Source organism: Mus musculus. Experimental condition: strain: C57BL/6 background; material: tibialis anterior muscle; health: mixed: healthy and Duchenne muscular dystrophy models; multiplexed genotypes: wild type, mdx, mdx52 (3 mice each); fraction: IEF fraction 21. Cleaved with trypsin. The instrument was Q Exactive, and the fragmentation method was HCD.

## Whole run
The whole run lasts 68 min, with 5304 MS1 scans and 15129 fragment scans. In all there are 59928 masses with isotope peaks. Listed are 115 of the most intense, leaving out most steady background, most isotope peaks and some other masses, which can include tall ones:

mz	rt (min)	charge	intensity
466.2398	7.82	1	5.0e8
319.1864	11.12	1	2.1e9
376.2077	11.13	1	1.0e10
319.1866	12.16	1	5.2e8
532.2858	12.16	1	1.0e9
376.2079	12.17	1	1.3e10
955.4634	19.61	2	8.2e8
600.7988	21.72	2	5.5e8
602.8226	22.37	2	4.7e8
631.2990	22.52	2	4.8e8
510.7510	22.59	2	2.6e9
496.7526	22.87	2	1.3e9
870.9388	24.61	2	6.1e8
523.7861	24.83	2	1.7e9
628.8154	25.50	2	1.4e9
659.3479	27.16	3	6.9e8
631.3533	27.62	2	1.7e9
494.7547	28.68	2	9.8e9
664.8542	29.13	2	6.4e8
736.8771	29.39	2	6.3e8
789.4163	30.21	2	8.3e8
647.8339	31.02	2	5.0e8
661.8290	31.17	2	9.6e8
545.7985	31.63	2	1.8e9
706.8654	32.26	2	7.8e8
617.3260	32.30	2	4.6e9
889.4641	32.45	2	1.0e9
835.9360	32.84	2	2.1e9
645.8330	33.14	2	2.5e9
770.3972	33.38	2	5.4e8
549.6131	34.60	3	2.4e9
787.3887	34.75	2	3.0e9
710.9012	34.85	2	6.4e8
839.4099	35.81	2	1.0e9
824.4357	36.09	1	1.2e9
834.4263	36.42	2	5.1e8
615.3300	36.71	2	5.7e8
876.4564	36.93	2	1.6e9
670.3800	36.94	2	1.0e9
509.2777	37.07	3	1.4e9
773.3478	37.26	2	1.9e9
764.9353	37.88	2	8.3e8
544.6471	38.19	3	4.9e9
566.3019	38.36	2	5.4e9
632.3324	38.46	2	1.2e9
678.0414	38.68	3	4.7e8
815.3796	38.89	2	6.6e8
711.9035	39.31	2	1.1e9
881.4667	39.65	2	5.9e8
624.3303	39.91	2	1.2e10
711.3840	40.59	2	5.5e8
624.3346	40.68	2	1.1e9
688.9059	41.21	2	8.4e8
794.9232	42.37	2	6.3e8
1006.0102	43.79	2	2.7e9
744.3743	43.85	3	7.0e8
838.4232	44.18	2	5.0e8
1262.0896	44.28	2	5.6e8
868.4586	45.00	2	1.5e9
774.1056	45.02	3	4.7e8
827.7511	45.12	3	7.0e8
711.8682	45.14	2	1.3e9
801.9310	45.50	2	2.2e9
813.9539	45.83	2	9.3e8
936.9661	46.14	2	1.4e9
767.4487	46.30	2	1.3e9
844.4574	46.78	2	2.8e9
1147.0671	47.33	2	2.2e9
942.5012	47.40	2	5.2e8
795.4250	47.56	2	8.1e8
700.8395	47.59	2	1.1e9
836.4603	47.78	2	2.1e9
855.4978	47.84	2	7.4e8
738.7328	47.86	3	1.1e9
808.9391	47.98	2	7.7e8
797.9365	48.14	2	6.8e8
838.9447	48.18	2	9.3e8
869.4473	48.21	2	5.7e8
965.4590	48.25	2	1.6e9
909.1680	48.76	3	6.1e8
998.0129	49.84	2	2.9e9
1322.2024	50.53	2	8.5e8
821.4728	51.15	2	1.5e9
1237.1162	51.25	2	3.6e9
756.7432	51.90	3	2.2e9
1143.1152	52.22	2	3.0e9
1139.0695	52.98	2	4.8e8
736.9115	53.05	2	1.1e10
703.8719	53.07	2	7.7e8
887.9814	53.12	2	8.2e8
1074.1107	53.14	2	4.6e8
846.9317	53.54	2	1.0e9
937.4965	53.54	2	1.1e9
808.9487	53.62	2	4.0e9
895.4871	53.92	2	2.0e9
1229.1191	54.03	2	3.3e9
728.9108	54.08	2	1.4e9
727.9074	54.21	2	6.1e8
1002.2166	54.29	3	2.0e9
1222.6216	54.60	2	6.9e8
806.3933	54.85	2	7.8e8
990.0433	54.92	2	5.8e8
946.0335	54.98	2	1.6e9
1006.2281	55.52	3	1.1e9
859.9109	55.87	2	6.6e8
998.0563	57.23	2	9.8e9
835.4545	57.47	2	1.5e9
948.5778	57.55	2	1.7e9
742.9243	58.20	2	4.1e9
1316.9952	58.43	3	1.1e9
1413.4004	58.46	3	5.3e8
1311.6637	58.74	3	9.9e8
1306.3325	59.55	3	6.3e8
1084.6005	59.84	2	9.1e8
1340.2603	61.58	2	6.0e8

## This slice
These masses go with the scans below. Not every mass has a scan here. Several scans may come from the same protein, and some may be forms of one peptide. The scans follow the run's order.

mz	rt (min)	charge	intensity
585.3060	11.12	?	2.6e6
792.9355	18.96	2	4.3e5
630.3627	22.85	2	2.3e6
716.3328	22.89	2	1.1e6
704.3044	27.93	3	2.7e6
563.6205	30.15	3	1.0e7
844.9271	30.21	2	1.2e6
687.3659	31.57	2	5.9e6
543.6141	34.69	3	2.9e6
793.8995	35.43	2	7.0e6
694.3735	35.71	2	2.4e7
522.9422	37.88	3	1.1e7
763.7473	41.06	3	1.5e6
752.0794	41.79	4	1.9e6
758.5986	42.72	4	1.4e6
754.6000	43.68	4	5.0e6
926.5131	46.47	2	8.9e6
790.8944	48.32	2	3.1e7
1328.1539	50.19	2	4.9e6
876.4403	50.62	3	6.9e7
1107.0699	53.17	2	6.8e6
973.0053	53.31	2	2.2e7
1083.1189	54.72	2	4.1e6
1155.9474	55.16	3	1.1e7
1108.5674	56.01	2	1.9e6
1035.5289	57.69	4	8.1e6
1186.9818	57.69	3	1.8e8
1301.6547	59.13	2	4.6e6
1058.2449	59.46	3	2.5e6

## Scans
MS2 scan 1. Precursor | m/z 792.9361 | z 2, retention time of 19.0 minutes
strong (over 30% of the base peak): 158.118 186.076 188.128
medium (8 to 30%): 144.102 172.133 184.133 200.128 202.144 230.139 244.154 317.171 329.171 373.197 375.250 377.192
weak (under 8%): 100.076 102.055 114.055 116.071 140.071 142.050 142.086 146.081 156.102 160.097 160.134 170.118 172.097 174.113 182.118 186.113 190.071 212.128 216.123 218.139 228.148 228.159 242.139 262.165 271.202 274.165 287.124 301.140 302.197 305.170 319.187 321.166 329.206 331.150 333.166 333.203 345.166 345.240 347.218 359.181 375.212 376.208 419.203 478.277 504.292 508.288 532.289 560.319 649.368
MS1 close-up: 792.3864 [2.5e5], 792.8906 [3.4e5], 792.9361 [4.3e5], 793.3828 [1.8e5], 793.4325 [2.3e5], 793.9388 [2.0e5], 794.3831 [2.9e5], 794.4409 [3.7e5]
Explained peaks: -
Match: unidentified

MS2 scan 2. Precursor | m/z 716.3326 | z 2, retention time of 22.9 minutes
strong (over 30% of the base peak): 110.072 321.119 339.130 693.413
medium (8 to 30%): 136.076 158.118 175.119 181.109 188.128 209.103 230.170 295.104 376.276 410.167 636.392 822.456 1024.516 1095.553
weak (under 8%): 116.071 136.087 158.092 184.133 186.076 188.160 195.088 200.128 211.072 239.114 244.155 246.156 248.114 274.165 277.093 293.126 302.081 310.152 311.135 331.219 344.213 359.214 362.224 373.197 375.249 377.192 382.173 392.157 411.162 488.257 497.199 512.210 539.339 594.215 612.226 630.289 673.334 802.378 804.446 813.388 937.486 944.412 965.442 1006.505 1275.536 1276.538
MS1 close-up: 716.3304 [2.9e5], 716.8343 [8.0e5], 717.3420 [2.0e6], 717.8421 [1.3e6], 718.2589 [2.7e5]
Explained peaks: 136.076: imm. Y, 158.092: y1-NH3, 175.119: y1, 230.170: whole tag, 331.219: a1, 359.214: b1, 488.257: b2, 630.289: y4, 673.334: b4, 802.378: b5, 944.412: y7, 965.442: b6
Match: [TMT6plex]-EEGQEYYER, probability 0.75 or none of these, probability 0.25
From: Titin (Ttn, A2ASS6), if the peptide is right

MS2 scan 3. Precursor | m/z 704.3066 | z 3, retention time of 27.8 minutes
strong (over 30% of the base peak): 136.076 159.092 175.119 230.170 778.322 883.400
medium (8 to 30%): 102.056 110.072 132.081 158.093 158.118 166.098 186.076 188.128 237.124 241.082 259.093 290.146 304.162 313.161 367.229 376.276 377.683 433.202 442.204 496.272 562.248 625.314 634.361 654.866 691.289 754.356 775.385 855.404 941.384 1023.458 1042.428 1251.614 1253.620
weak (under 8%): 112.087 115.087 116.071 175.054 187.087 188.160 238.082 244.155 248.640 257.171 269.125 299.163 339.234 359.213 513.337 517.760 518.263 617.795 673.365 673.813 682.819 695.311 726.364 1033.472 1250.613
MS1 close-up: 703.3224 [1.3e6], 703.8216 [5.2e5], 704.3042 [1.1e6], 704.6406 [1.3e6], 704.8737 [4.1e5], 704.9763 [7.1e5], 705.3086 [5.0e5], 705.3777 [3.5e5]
Explained peaks: 102.056: imm. E, 110.072: imm. H, 112.087: imm. R-NH3, 136.076: imm. Y, 158.093: y1-NH3, 159.092: imm. W, 175.119: y1, 230.170: whole tag, 241.082: int(EE-H2O), 248.640: b2²⁺, 259.093: int(EE), 304.162: y2, 313.161: b3²⁺, 339.234: a1, 367.229: b1, 377.683: b4²⁺, 433.202: y3, 442.204: b5²⁺, 496.272: b2, 562.248: y4, 625.314: b3, 691.289: y5, 726.364: a4, 754.356: b4, 778.322: y6, 855.404: a5, 883.400: b5, 941.384: y7, 1042.428: y8
Match: [TMT6plex]-HEEEEWTYSEEEER, probability 0.99
From: Titin (Ttn, A2ASS6)

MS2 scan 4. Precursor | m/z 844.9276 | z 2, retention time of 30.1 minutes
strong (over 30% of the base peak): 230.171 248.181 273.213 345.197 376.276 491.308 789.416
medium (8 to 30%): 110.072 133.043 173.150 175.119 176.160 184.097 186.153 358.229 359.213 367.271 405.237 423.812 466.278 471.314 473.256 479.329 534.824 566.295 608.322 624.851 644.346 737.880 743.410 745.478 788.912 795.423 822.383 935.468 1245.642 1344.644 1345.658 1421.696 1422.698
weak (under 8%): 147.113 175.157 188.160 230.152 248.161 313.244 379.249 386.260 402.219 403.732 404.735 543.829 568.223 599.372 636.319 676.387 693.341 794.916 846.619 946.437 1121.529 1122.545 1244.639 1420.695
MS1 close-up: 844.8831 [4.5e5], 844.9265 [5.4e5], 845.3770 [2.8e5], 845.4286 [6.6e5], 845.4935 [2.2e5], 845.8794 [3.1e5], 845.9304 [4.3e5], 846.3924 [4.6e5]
Explained peaks: 110.072: imm. H, 175.119: y1, 230.171: whole tag, 345.197: b1, 402.219: b2, 566.295: y3, 644.346: b4, 743.410: b5, 946.437: y7, 1344.644: y11
Match: [TMT6plex]-DGIEVHAGDK[Succinyl]YR, probability 0.85 or none of these, probability 0.15
From: Titin (Ttn, A2ASS6)

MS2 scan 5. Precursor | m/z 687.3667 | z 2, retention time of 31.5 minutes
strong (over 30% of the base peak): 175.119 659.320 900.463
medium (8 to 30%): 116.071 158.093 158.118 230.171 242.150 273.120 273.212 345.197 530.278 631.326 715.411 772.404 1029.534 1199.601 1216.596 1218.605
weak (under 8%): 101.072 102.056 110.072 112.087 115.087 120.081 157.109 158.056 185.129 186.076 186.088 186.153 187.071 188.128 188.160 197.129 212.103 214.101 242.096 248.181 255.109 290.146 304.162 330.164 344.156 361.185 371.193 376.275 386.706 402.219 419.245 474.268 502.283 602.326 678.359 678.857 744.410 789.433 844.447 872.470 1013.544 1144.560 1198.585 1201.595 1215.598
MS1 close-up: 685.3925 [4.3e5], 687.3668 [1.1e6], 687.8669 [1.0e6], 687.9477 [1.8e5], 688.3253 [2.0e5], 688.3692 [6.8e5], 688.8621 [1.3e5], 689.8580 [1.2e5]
Explained peaks: 101.072: imm. Q, 102.056: imm. E, 112.087: imm. R-NH3, 157.109: y1-H2O, 158.093: y1-NH3, 175.119: y1, 185.129: int(IA), 186.088: int(GQ), 187.071: int(AD), 230.171: whole tag, 242.150: int(LQ), 273.120: y2-NH3, 290.146: y2, 344.156: y3-NH3, 345.197: b1, 361.185: y3, 371.193: int(QEL), 402.219: b2, 474.268: y4, 502.283: a3, 530.278: b3, 602.326: y5, 631.326: a4, 659.320: b4, 678.359: parent-H2O²⁺, 678.857: parent-NH3²⁺, 715.411: y6, 744.410: a5, 772.404: b5, 844.447: y7, 872.470: a6, 900.463: b6, 1013.544: b7, 1029.534: y9, 1199.601: b9
Match: [TMT6plex]-DGQELQIADR, probability 0.99
From: Titin (Ttn, A2ASS6)

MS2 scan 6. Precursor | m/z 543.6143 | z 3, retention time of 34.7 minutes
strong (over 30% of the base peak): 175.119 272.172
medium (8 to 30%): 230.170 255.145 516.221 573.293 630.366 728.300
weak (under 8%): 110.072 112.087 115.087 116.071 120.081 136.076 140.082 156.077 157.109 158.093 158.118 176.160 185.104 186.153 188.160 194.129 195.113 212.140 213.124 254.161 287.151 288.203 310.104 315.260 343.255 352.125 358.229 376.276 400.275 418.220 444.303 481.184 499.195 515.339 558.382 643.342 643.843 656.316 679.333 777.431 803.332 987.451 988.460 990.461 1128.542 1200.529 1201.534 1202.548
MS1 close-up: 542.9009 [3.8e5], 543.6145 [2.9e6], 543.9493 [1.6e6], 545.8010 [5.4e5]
Explained peaks: 112.087: imm. R-NH3, 120.081: imm. F, 157.109: y1-H2O, 158.093: y1-NH3, 175.119: y1, 230.170: whole tag, 254.161: y2-H2O, 255.145: y2-NH3, 272.172: y2, 310.104: int(D[Dehydrated]DP), 315.260: a1, 343.255: b1, 444.303: b2, 515.339: b3, 516.221: int(DFRD[Dehydrated]), 573.293: b8²⁺, 630.366: b4, 679.333: b10²⁺, 777.431: b5
Match: [TMT6plex]-LTADFRD[Dehydrated]DPDPR, probability 0.45 or [TMT6plex]-LTADFRDD[Dehydrated]PDPR, probability 0.45
The site of the modification is ambiguous.
From: Aspartate aminotransferase, cytoplasmic (Got1, P05201)

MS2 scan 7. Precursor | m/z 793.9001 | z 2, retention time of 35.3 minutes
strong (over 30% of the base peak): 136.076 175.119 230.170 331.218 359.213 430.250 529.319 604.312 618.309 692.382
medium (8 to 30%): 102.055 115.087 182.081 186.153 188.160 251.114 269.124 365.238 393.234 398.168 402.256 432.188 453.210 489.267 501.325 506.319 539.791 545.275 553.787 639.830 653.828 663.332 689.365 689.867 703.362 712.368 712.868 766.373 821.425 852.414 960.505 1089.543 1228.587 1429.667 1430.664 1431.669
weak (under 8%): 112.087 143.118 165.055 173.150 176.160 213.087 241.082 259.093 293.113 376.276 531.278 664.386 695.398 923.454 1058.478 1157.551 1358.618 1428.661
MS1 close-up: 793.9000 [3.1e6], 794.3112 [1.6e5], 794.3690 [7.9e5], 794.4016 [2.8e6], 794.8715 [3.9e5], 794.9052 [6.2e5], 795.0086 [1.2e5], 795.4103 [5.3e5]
Explained peaks: 102.055: imm. E, 112.087: imm. R-NH3, 136.076: imm. Y, 182.081: y1, 230.170: whole tag, 241.082: int(EE-H2O), 259.093: int(EE), 293.113: int(YE), 331.218: a1, 359.213: b1, 402.256: a2, 430.250: b2, 489.267: b6²⁺, 501.325: a3, 529.319: b3, 545.275: b7-NH3²⁺, 553.787: b7²⁺, 618.309: b8²⁺, 653.828: b9²⁺, 664.386: a4, 692.382: b4, 703.362: b10²⁺, 766.373: y6, 821.425: b5, 960.505: b6-NH3, 1058.478: y8, 1089.543: b7-NH3, 1157.551: y9, 1228.587: y10
Match: [TMT6plex]-EAVYEREEAVY, probability 0.99
From: Titin (Ttn, A2ASS6)

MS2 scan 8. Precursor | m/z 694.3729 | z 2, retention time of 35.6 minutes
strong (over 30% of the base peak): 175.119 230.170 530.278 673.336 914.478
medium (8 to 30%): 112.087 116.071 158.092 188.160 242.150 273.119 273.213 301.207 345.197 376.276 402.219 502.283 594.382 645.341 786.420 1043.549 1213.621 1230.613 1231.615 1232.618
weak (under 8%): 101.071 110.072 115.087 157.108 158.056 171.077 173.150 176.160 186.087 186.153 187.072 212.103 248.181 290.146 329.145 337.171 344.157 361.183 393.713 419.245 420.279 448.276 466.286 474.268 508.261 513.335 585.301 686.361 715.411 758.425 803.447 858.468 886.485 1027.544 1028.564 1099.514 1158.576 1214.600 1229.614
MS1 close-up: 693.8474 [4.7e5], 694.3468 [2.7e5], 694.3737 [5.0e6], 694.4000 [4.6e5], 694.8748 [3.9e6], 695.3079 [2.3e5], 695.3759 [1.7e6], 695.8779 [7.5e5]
Against scan 5, the neutral mass is about 14.01 Da heavier. The peaks in common include scan 5's b1, b2, b3, y1, y2, y3, y4 and y6. Moved by the same mass: scan 5's b4 to 673.336, b5 to 786.420, b6 to 914.478, b9 to 1213.621, y7 to 858.468.
Explained peaks: 101.071: imm. Q, 112.087: imm. R-NH3, 157.108: y1-H2O, 158.092: y1-NH3, 175.119: y1, 186.087: int(GQ), 187.072: int(AD), 230.170: whole tag, 242.150: int(LQ), 273.119: y2-NH3, 290.146: y2, 329.145: int(GQE[Methyl]), 344.157: y3-NH3, 345.197: b1, 361.183: y3, 402.219: b2, 474.268: y4, 502.283: a3, 530.278: b3, 585.301: y5-NH3, 645.341: a4, 673.336: b4, 715.411: y6, 758.425: a5, 786.420: b5, 858.468: y7, 886.485: a6, 914.478: b6, 1043.549: y9, 1213.621: b9
Match: [TMT6plex]-DGQE[Methyl]LQIADR, probability 0.90
From: Titin (Ttn, A2ASS6)

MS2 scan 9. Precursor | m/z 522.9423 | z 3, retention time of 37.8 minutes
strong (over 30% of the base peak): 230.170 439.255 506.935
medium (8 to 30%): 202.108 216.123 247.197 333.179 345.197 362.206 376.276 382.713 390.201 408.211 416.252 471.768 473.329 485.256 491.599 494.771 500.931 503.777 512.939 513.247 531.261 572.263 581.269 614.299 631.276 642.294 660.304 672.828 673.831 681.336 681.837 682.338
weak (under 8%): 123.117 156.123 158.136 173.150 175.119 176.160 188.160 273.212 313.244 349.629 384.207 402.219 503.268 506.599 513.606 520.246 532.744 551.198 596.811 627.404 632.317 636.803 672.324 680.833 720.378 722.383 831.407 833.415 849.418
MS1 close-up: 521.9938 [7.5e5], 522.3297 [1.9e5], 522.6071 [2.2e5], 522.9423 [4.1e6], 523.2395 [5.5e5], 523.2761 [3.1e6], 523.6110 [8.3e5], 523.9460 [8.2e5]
Explained peaks: -
Match: unassigned

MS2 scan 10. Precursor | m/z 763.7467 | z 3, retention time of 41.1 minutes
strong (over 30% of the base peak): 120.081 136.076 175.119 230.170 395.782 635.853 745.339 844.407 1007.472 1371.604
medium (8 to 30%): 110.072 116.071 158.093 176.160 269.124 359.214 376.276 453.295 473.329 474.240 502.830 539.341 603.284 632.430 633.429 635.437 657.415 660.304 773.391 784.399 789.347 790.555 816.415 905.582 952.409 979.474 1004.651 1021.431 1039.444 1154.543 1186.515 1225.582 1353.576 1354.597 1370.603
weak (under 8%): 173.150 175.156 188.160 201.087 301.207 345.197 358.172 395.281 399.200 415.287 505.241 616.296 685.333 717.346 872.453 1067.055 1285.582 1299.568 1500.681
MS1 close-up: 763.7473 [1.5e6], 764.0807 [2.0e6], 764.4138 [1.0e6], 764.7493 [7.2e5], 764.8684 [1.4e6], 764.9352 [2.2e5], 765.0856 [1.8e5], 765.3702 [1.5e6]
Explained peaks: 120.081: imm. F, 136.076: imm. Y, 230.170: whole tag, 359.214: b1, 376.276: y1, 395.782: y3²⁺, 453.295: y4²⁺, 474.240: b2, 502.830: y5²⁺, 603.284: b3, 660.304: b4, 789.347: b5, 790.555: y3, 905.582: y4, 952.409: b6, 1004.651: y5, 1021.431: b7-H2O, 1039.444: b7, 1186.515: b8, 1285.582: b9
Match: [TMT6plex]-EDQ[Deamidated]GEYSFVVDGK[TMT6plex]K[TMT6plex], probability 0.99
From: Titin (Ttn, A2ASS6)

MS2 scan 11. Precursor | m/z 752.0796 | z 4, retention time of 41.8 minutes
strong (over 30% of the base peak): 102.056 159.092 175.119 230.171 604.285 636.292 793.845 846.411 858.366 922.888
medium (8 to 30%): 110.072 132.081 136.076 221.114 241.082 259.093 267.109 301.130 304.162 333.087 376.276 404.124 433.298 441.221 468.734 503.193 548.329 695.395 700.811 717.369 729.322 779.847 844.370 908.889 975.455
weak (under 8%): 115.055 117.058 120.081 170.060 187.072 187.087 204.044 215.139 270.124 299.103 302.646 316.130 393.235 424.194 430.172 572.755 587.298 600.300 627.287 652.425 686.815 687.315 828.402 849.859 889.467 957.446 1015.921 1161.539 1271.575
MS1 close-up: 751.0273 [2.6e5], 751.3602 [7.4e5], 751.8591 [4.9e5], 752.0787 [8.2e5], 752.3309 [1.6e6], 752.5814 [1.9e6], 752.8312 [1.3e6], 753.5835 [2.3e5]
Explained peaks: 102.056: imm. E, 110.072: imm. H, 136.076: imm. Y, 159.092: imm. W, 175.119: y1, 187.072: int(EG), 221.114: y3²⁺, 230.171: whole tag, 241.082: int(EE-H2O), 259.093: int(EE), 267.109: int(HE), 301.130: int(YH), 302.646: y4²⁺, 304.162: y2, 316.130: int(EW), 393.235: b1, 424.194: y3-NH3, 430.172: int(YHE), 441.221: y3, 468.734: b5²⁺, 572.755: y8-NH3²⁺, 604.285: y4, 627.287: b8-H2O²⁺, 636.292: b8²⁺, 700.811: b9²⁺, 717.369: y5, 729.322: b10²⁺, 793.845: b11²⁺, 828.402: y6-H2O, 846.411: y6, 849.859: b12-NH3²⁺, 858.366: b12²⁺, 922.888: b13²⁺, 957.446: y7-H2O, 975.455: y7, 1015.921: b14²⁺, 1161.539: y8, 1271.575: b8
Match: [TMT6plex]-YEREEGYDEGEEEWEEIYHER, probability 0.99
From: Titin (Ttn, A2ASS6)

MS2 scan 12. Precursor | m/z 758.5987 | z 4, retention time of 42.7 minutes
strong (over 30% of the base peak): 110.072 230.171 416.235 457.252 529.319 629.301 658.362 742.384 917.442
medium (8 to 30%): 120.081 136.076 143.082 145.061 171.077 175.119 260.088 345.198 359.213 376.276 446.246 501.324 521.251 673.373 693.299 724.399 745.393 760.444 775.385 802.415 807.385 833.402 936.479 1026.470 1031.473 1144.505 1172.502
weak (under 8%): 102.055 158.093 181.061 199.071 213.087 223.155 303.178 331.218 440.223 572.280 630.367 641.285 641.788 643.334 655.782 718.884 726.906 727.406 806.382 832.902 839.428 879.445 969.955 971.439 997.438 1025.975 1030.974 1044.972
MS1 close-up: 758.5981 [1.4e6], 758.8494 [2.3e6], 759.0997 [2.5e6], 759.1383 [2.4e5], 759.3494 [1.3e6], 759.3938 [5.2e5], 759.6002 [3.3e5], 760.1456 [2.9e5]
Explained peaks: 102.055: imm. E, 110.072: imm. H, 120.081: imm. F, 136.076: imm. Y, 143.082: int(P[Oxidation]G-CO), 145.061: int(SG), 158.093: y1-NH3, 171.077: int(P[Oxidation]G), 175.119: y1, 230.171: whole tag, 260.088: int(SGD), 303.178: y2, 331.218: a1, 359.213: b1, 416.235: b2, 457.252: y4-CH4SO, 501.324: a3, 521.251: y4, 529.319: b3, 572.280: y5-CH4SO, 629.301: y6-CH4SO, 630.367: a4, 658.362: b4, 693.299: y6, 742.384: y7-CH4SO, 745.393: b5, 775.385: y13-CH4SO²⁺, 802.415: b6, 806.382: y7, 807.385: y13²⁺, 879.445: y8-CH4SO, 917.442: b7, 971.439: b16²⁺, 1044.972: b17²⁺
Match: [TMT6plex]-EGIESGDP[Oxidation]GTDDGRFYFHLGDAM[Oxidation]QR, probability 0.70 or none of these, probability 0.30
From: Aspartyl/asparaginyl beta-hydroxylase (Asph, Q8BSY0), if the peptide is right

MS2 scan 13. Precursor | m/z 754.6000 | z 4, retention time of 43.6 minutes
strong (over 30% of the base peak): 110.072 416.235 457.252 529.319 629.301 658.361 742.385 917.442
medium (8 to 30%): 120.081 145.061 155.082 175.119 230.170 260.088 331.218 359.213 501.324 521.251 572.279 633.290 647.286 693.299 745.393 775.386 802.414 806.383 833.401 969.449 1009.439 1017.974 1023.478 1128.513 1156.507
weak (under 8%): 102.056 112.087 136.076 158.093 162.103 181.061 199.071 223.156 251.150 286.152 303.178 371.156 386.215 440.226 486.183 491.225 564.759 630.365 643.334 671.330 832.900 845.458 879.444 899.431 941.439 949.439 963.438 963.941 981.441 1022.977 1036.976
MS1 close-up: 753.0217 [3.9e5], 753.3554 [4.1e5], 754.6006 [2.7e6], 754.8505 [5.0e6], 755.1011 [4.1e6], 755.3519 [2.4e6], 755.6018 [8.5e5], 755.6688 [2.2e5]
Explained peaks: 102.056: imm. E, 110.072: imm. H, 112.087: imm. R-NH3, 120.081: imm. F, 136.076: imm. Y, 145.061: int(SG), 155.082: int(PG), 158.093: y1-NH3, 175.119: y1, 223.156: int(HL-CO), 230.170: whole tag, 251.150: int(HL), 260.088: int(SGD), 286.152: y2-NH3, 303.178: y2, 331.218: a1, 359.213: b1, 371.156: int(DPGT), 386.215: y3-CH4SO, 416.235: b2, 457.252: y4-CH4SO, 486.183: int(PGTDD), 501.324: a3, 521.251: y4, 529.319: b3, 572.279: y5-CH4SO, 629.301: y6-CH4SO, 630.365: a4, 658.361: b4, 693.299: y6, 742.385: y7-CH4SO, 745.393: b5, 802.414: b6, 806.383: y7, 879.444: y8-CH4SO, 899.431: b7-H2O, 917.442: b7, 963.438: b16²⁺, 963.941: b16²⁺ iso1, 1036.976: b17²⁺
Match: [TMT6plex]-EGIESGDPGTDDGRFYFHLGDAM[Oxidation]QR, probability 0.99
From: Aspartyl/asparaginyl beta-hydroxylase (Asph, Q8BSY0)

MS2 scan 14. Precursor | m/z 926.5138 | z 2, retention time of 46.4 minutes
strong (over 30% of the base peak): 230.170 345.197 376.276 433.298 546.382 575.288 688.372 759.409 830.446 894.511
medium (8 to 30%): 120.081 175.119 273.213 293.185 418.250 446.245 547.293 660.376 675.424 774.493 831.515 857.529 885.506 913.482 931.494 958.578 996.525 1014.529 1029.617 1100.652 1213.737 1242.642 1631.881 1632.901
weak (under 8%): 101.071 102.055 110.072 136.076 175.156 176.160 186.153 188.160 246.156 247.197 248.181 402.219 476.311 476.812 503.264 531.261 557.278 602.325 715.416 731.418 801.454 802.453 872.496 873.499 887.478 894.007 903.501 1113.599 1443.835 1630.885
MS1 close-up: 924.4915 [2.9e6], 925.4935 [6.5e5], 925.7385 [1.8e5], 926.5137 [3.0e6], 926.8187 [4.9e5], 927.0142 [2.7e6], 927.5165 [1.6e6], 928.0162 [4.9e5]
Explained peaks: 102.055: imm. E, 230.170: whole tag, 345.197: b1, 376.276: y1, 418.250: a2, 433.298: y2, 446.245: b2, 546.382: y3, 547.293: a3, 557.278: b3-H2O, 575.288: b3, 660.376: a4, 675.424: y4, 688.372: b4, 731.418: a5, 759.409: b5, 774.493: y5, 802.453: a6, 830.446: b6, 857.529: y6-CH4SO, 894.511: parent-CH4SO²⁺, 903.501: a7, 913.482: b7-H2O, 931.494: b7, 958.578: y7-CH4SO, 1014.529: b8-CH4SO, 1029.617: y8-CH4SO, 1100.652: y9-CH4SO, 1113.599: b9-CH4SO, 1213.737: y10-CH4SO, 1242.642: b10-CH4SO, 1443.835: y12-CH4SO
Match: [TMT6plex]-DTELAATM[Oxidation]VELGK[TMT6plex], probability 0.99
From: PDZ domain-containing protein GIPC1 (Gipc1, Q9Z0G0)

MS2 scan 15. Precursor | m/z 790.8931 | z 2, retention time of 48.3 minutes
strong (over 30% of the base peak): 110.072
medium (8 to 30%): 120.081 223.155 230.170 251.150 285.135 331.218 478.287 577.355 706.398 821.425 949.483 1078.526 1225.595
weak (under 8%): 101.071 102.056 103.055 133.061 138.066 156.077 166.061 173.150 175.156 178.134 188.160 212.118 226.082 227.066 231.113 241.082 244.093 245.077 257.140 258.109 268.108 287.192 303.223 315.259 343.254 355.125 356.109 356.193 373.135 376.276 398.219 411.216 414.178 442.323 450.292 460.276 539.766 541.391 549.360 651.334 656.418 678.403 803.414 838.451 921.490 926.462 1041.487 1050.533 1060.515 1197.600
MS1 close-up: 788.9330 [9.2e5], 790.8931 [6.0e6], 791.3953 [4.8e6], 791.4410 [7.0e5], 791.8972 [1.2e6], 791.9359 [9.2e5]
Explained peaks: 101.071: imm. Q, 102.056: imm. E, 110.072: imm. H, 120.081: imm. F, 223.155: int(HI-CO), 227.066: int(ED-H2O), 230.170: whole tag, 244.093: int(DQ), 245.077: int(ED), 251.150: int(HI), 257.140: int(FH-CO), 258.109: int(QE), 285.135: int(FH), 303.223: a1, 331.218: b1, 355.125: int(EDQ-H2O), 356.193: y3, 373.135: int(EDQ), 398.219: int(FHI), 414.178: int(EFH), 450.292: a2, 460.276: b2-H2O, 478.287: b2, 549.360: a3, 577.355: b3, 678.403: a4, 706.398: b4, 803.414: b5-H2O, 821.425: b5, 921.490: a6, 949.483: b6, 1050.533: a7, 1060.515: b7-H2O, 1078.526: b7, 1197.600: a8, 1225.595: b8
Match: [TMT6plex]-TFVEDQEFHIS, probability 0.99
From: Titin (Ttn, A2ASS6)

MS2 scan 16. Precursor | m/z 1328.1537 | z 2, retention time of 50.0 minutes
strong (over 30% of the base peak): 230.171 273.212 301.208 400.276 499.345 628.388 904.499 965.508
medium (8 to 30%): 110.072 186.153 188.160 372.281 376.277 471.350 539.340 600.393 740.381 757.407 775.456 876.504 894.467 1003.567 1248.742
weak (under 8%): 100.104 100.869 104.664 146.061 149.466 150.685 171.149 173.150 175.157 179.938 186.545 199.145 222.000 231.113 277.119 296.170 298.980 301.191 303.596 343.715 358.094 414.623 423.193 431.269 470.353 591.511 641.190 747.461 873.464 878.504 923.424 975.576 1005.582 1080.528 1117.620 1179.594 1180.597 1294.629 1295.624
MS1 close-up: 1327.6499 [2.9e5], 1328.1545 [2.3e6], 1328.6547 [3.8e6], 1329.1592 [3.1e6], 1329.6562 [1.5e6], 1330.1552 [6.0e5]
Explained peaks: 110.072: imm. H, 171.149: int(VV-CO), 199.145: int(VV), 230.171: whole tag, 273.212: a1, 277.119: int(EF), 301.208: b1, 372.281: a2, 376.277: y1, 400.276: b2, 471.350: a3, 499.345: b3, 539.340: y2, 600.393: a4, 628.388: b4, 740.381: y3-NH3, 747.461: a5, 757.407: y3, 775.456: b5, 876.504: a6, 894.467: y4, 904.499: b6, 965.508: y5, 975.576: a7, 1003.567: b7, 1080.528: y6, 1117.620: b8, 1179.594: y7, 1180.597: y7 iso1, 1294.629: y8, 1295.624: y8 iso1
Match: [TMT6plex]-AVVEFEVNEDDVDAHW[Dioxidation]YK[TMT6plex], probability 0.90
From: Titin (Ttn, A2ASS6)

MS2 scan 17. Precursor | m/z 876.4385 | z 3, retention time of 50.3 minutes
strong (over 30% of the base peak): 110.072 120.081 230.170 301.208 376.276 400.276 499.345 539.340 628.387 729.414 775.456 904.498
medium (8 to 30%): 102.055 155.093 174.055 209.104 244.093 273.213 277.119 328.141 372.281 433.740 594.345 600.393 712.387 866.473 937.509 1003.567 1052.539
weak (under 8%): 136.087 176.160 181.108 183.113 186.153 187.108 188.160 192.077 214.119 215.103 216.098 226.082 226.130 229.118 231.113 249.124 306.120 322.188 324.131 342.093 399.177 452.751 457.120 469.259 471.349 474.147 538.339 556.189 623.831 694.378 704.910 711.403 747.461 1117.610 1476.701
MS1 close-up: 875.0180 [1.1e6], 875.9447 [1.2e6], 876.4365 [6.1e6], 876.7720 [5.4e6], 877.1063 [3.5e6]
Compared with scan 16, the neutral mass is about 28.00 Da lighter. The peaks in common include that scan's b3, b4, b5, b6, b7, b8, y1 and y2. Shifted by that mass: scan 16's y3 to 729.414, y4 to 866.473, y5 to 937.509, y6 to 1052.539.
Explained peaks: 102.055: imm. E, 110.072: imm. H, 120.081: imm. F, 181.108: int(AH-CO), 187.108: int(DV-CO), 209.104: int(AH), 214.119: int(VN), 215.103: int(DV), 216.098: int(NE-CO), 226.082: int(NE-H2O), 229.118: int(VE), 230.170: whole tag, 244.093: int(NE), 249.124: int(EF-CO), 273.213: a1, 277.119: int(EF), 301.208: b1, 324.131: int(DAH), 328.141: int(HW[Trp->Kynurenin]), 372.281: a2, 376.276: y1, 399.177: int(AHW[Trp->Kynurenin]), 400.276: b2, 433.740: y4²⁺, 469.259: y5²⁺, 471.349: a3, 474.147: int(NEDD), 499.345: b3, 539.340: y2, 600.393: a4, 628.387: b4, 711.403: y3-H2O, 712.387: y3-NH3, 729.414: y3, 747.461: a5, 775.456: b5, 866.473: y4, 904.498: b6, 937.509: y5, 1003.567: b7, 1052.539: y6, 1117.610: b8, 1476.701: b11
Match: [TMT6plex]-AVVEFEVNEDDVDAHW[Trp->Kynurenin]YK[TMT6plex], probability 0.90
From: Titin (Ttn, A2ASS6)

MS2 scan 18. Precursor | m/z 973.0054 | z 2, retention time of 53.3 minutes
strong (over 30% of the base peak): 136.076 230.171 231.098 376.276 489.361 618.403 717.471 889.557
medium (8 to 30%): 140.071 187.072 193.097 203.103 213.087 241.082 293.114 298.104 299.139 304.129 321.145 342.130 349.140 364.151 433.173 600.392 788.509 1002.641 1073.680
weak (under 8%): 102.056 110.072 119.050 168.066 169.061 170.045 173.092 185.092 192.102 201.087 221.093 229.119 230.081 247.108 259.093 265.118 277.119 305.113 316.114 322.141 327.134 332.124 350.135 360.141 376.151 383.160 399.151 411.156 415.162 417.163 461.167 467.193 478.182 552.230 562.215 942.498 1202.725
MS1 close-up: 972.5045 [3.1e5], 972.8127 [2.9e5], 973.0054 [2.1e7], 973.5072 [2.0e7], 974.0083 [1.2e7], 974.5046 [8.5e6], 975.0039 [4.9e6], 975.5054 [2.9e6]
Explained peaks: 102.056: imm. E, 136.076: imm. Y, 169.061: int(EG-H2O), 173.092: int(TA), 187.072: int(EG), 193.097: int(GY-CO), 201.087: int(EA), 203.103: a2, 213.087: b2-H2O, 221.093: int(GY), 229.119: int(VE), 230.171: whole tag, 231.098: b2, 241.082: int(EE-H2O), 259.093: int(EE), 265.118: int(YE-CO), 293.114: int(YE), 298.104: int(EEG-H2O), 299.139: int(YY-CO), 316.114: int(EEG), 327.134: int(YY), 332.124: int(EGY-H2O), 342.130: b3-H2O, 350.135: int(EGY), 360.141: b3, 364.151: int(YEA), 376.276: y1, 399.151: b4-H2O, 417.163: b4, 489.361: y2, 562.215: b5-H2O, 600.392: y3-H2O, 618.403: y3, 717.471: y4, 788.509: y5, 889.557: y6, 1002.641: y7, 1073.680: y8, 1202.725: y9
Match: TEEGYYEAITAVELK[TMT6plex], probability 0.99
From: Titin (Ttn, A2ASS6)

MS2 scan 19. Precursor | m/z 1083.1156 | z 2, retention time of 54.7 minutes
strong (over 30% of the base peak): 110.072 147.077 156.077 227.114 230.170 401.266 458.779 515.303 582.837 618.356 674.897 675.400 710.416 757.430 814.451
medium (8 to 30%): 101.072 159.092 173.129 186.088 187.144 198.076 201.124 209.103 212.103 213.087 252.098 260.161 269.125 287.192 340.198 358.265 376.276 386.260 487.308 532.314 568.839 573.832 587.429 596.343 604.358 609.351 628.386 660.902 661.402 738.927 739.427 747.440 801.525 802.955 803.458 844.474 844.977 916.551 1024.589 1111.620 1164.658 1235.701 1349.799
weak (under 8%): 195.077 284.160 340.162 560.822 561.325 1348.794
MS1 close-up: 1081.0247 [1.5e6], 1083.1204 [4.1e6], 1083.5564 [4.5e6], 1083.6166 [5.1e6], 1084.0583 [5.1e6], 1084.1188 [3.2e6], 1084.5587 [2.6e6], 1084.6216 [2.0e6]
Explained peaks: 101.072: imm. Q, 147.077: y1, 230.170: whole tag, 260.161: y2, 561.325: y5, 587.429: b1, 674.897: b8²⁺, 675.400: b8²⁺ iso1, 710.416: b9²⁺, 738.927: b10²⁺, 739.427: b10²⁺ iso1, 801.525: b3, 802.955: b11²⁺, 803.458: b11²⁺ iso1, 844.474: b12-H2O²⁺, 844.977: b12-H2O²⁺ iso1, 916.551: b4, 1164.658: b6, 1235.701: b7, 1348.794: b8, 1349.799: b8 iso1
Match: [TMT6plex]-K[TMT6plex]VDDFTALAGQTVTLQ, probability 0.99
From: Titin (Ttn, A2ASS6)

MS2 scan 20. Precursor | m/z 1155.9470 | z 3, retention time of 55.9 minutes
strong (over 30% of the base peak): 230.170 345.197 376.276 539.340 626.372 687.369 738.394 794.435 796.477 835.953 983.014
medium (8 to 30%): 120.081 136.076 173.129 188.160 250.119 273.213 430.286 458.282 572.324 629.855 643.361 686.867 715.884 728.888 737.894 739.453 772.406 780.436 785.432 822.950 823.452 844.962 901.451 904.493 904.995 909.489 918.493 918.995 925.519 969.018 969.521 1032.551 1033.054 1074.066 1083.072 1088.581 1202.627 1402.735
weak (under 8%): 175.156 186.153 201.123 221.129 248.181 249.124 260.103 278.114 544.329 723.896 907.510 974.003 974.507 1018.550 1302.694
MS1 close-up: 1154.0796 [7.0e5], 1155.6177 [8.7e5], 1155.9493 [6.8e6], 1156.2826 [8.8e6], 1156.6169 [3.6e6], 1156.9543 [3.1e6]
Explained peaks: 120.081: imm. F, 136.076: imm. Y, 173.129: int(VT-CO), 201.123: int(VT), 221.129: int(TF-CO), 230.170: whole tag, 249.124: int(TF), 250.119: int(NY-CO), 278.114: int(NY), 345.197: b1, 376.276: y1, 430.286: a2, 458.282: b2, 539.340: y2, 544.329: a3, 572.324: b3, 626.372: y3, 629.855: b7²⁺, 643.361: b4, 687.369: b8²⁺, 728.888: b9-H2O²⁺, 737.894: b9²⁺, 738.394: b9²⁺ iso1, 739.453: y4, 772.406: b5, 785.432: b10-H2O²⁺, 794.435: b10²⁺, 796.477: y5, 835.953: b11-H2O²⁺, 844.962: b11²⁺, 901.451: b6, 907.510: y6-H2O, 909.489: b12-H2O²⁺, 918.493: b12²⁺, 918.995: b12²⁺ iso1, 925.519: y6, 974.003: b13-H2O²⁺, 974.507: b13-NH3²⁺, 983.014: b13²⁺, 1032.551: b14²⁺, 1033.054: b14²⁺ iso1, 1074.066: b15-H2O²⁺, 1083.072: b15²⁺, 1088.581: y7, 1202.627: y8, 1402.735: y10
Match: [TMT6plex]-DINAEEK[TMT6plex]DTITFEVTVNYEGISYK[TMT6plex], probability 0.99
From: Titin (Ttn, A2ASS6)

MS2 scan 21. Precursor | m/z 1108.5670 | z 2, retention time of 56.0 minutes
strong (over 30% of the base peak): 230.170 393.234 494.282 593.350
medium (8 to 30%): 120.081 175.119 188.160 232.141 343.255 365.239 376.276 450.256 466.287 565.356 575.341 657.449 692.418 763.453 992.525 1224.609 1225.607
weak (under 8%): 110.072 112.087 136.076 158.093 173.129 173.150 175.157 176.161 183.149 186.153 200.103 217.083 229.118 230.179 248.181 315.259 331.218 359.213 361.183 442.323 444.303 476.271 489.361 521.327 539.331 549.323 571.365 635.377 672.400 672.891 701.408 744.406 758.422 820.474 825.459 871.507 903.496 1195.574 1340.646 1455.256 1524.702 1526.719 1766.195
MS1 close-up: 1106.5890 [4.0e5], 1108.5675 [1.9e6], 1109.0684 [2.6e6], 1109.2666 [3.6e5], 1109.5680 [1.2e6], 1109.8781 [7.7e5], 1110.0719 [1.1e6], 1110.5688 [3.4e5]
Explained peaks: 112.087: imm. R-NH3, 120.081: imm. F, 136.076: imm. Y, 158.093: y1-NH3, 175.119: y1, 229.118: int(VE), 230.170: whole tag, 232.141: y2, 361.183: y3, 365.239: a1, 393.234: b1, 466.287: a2, 476.271: b2-H2O, 494.282: b2, 565.356: a3, 575.341: b3-H2O, 593.350: b3, 692.418: b4, 763.453: b5, 820.474: b6, 992.525: b8, 1224.609: y11, 1225.607: y11 iso1, 1524.702: y15
Match: [TMT6plex]-YTVVAGGN[Deamidated]MSTANLFVEGR, probability 0.98
From: Titin (Ttn, A2ASS6)

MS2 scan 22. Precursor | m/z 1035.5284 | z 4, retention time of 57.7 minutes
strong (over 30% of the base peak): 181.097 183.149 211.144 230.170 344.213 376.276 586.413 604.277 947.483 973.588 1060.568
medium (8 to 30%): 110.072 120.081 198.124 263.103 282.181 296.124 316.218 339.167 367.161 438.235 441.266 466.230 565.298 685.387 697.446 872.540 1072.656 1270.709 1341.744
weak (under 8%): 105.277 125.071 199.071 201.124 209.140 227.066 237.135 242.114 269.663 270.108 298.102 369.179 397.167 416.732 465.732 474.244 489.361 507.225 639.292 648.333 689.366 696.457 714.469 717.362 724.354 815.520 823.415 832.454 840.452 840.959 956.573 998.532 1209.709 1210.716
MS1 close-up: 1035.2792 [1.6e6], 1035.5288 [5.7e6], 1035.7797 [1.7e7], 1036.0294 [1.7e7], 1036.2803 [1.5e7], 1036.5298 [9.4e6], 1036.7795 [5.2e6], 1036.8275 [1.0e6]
Explained peaks: 110.072: imm. H, 120.081: imm. F, 230.170: whole tag, 282.181: int(PLA), 316.218: a1, 344.213: b1, 397.167: int(C[Carbamidomethyl]HV), 441.266: b2, 507.225: int(PFFD), 604.277: int(PPFFD), 685.387: b4, 696.457: int(QPIK[TMT6plex]), 717.362: int(PPFFDI), 832.454: b5, 947.483: b6, 1060.568: b7, 1072.656: y8, 1270.709: b9, 1341.744: b10
Match: [TMT6plex]-NPPFFDIPLAPM[Oxidation]DAVVGESADLEC[Carbamidomethyl]HVTGTQPIK[TMT6plex]V, probability 0.70 or [TMT6plex]-NPPFFDIPLAP[Oxidation]MDAVVGESADLEC[Carbamidomethyl]HVTGTQPIK[TMT6plex]V, probability 0.10 or [TMT6plex]-NPPFFDIPLAPMDAVVGESADLEC[Carbamidomethyl]H[Oxidation]VTGTQPIK[TMT6plex]V, probability 0.05
The site of the modification is ambiguous.
From: Titin (Ttn, A2ASS6)

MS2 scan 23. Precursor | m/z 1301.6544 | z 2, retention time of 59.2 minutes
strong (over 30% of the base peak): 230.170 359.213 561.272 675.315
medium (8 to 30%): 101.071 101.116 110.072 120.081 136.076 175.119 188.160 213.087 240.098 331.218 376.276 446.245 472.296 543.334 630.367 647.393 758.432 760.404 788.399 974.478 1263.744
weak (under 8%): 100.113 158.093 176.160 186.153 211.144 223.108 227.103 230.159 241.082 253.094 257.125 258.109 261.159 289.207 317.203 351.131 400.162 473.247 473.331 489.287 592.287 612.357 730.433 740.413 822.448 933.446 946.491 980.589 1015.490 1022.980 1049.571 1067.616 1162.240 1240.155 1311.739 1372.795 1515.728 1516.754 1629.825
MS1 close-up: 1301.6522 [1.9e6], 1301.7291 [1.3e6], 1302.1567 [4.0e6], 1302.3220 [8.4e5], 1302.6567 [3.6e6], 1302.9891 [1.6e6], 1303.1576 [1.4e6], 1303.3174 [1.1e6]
Explained peaks: 101.071: imm. Q, 120.081: imm. F, 136.076: imm. Y, 158.093: y1-NH3, 175.119: y1, 230.170: whole tag, 331.218: a1, 359.213: b1, 446.245: b2, 561.272: b3, 675.315: b4, 760.404: a5, 788.399: b5, 822.448: y7, 974.478: b6, 1049.571: y9
Match: [TMT6plex]-ESDNIWISYSENIATLQFSR, probability 0.99
From: Titin (Ttn, A2ASS6)

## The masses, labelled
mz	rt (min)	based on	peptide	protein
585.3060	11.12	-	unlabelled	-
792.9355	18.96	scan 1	unlabelled	-
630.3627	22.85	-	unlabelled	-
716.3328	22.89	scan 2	[TMT6plex]-EEGQEYYER (uncertain)	Ttn, if the peptide is right
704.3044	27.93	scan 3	[TMT6plex]-HEEEEWTYSEEEER	Ttn
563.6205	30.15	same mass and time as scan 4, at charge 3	[TMT6plex]-DGIEVHAGDK[Succinyl]YR	Ttn
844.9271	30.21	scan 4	[TMT6plex]-DGIEVHAGDK[Succinyl]YR	Ttn
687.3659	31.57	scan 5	[TMT6plex]-DGQELQIADR	Ttn
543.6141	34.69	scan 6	[TMT6plex]-LTADFRD[Dehydrated]DPDPR (site uncertain)	Got1
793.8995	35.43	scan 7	[TMT6plex]-EAVYEREEAVY	Ttn
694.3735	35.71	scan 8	[TMT6plex]-DGQE[Methyl]LQIADR	Ttn
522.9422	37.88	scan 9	unlabelled	-
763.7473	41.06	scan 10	[TMT6plex]-EDQ[Deamidated]GEYSFVVDGK[TMT6plex]K[TMT6plex]	Ttn
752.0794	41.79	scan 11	[TMT6plex]-YEREEGYDEGEEEWEEIYHER	Ttn
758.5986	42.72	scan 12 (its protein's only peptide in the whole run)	[TMT6plex]-EGIESGDP[Oxidation]GTDDGRFYFHLGDAM[Oxidation]QR (uncertain)	Asph, if the peptide is right (rests on one peptide)
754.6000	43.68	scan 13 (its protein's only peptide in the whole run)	[TMT6plex]-EGIESGDPGTDDGRFYFHLGDAM[Oxidation]QR	Asph (rests on one peptide)
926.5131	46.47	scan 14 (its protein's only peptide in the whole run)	[TMT6plex]-DTELAATM[Oxidation]VELGK[TMT6plex]	Gipc1 (rests on one peptide)
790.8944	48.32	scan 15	[TMT6plex]-TFVEDQEFHIS	Ttn
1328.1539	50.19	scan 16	[TMT6plex]-AVVEFEVNEDDVDAHW[Dioxidation]YK[TMT6plex]	Ttn
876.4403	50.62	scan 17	[TMT6plex]-AVVEFEVNEDDVDAHW[Trp->Kynurenin]YK[TMT6plex]	Ttn
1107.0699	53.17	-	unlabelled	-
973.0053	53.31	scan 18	TEEGYYEAITAVELK[TMT6plex]	Ttn
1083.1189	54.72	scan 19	[TMT6plex]-K[TMT6plex]VDDFTALAGQTVTLQ	Ttn
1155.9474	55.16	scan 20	[TMT6plex]-DINAEEK[TMT6plex]DTITFEVTVNYEGISYK[TMT6plex]	Ttn
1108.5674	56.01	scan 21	[TMT6plex]-YTVVAGGN[Deamidated]MSTANLFVEGR	Ttn
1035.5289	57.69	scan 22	[TMT6plex]-NPPFFDIPLAPM[Oxidation]DAVVGESADLEC[Carbamidomethyl]HVTGTQPIK[TMT6plex]V (site uncertain)	Ttn
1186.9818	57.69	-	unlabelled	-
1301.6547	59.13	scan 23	[TMT6plex]-ESDNIWISYSENIATLQFSR	Ttn
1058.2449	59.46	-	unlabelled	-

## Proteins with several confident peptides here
- Scans 3, 4, 5, 7, 8, 10, 11, 15, 16, 17, 18, 19, 20, 21, 22 and 23: 14 peptides of Titin (Ttn, A2ASS6). These scans cover residues 1240-1250, 2011-2025, 2216-2227, 2337-2350, 2983-3006, 3099-3108, 3133-3151, 3170-3187, 4817-4832, 8423-8442, 9039-9072, 9941-9951, 10014-10034 and 10369-10382 of its 35213 residues. Scan 2 may belong here too.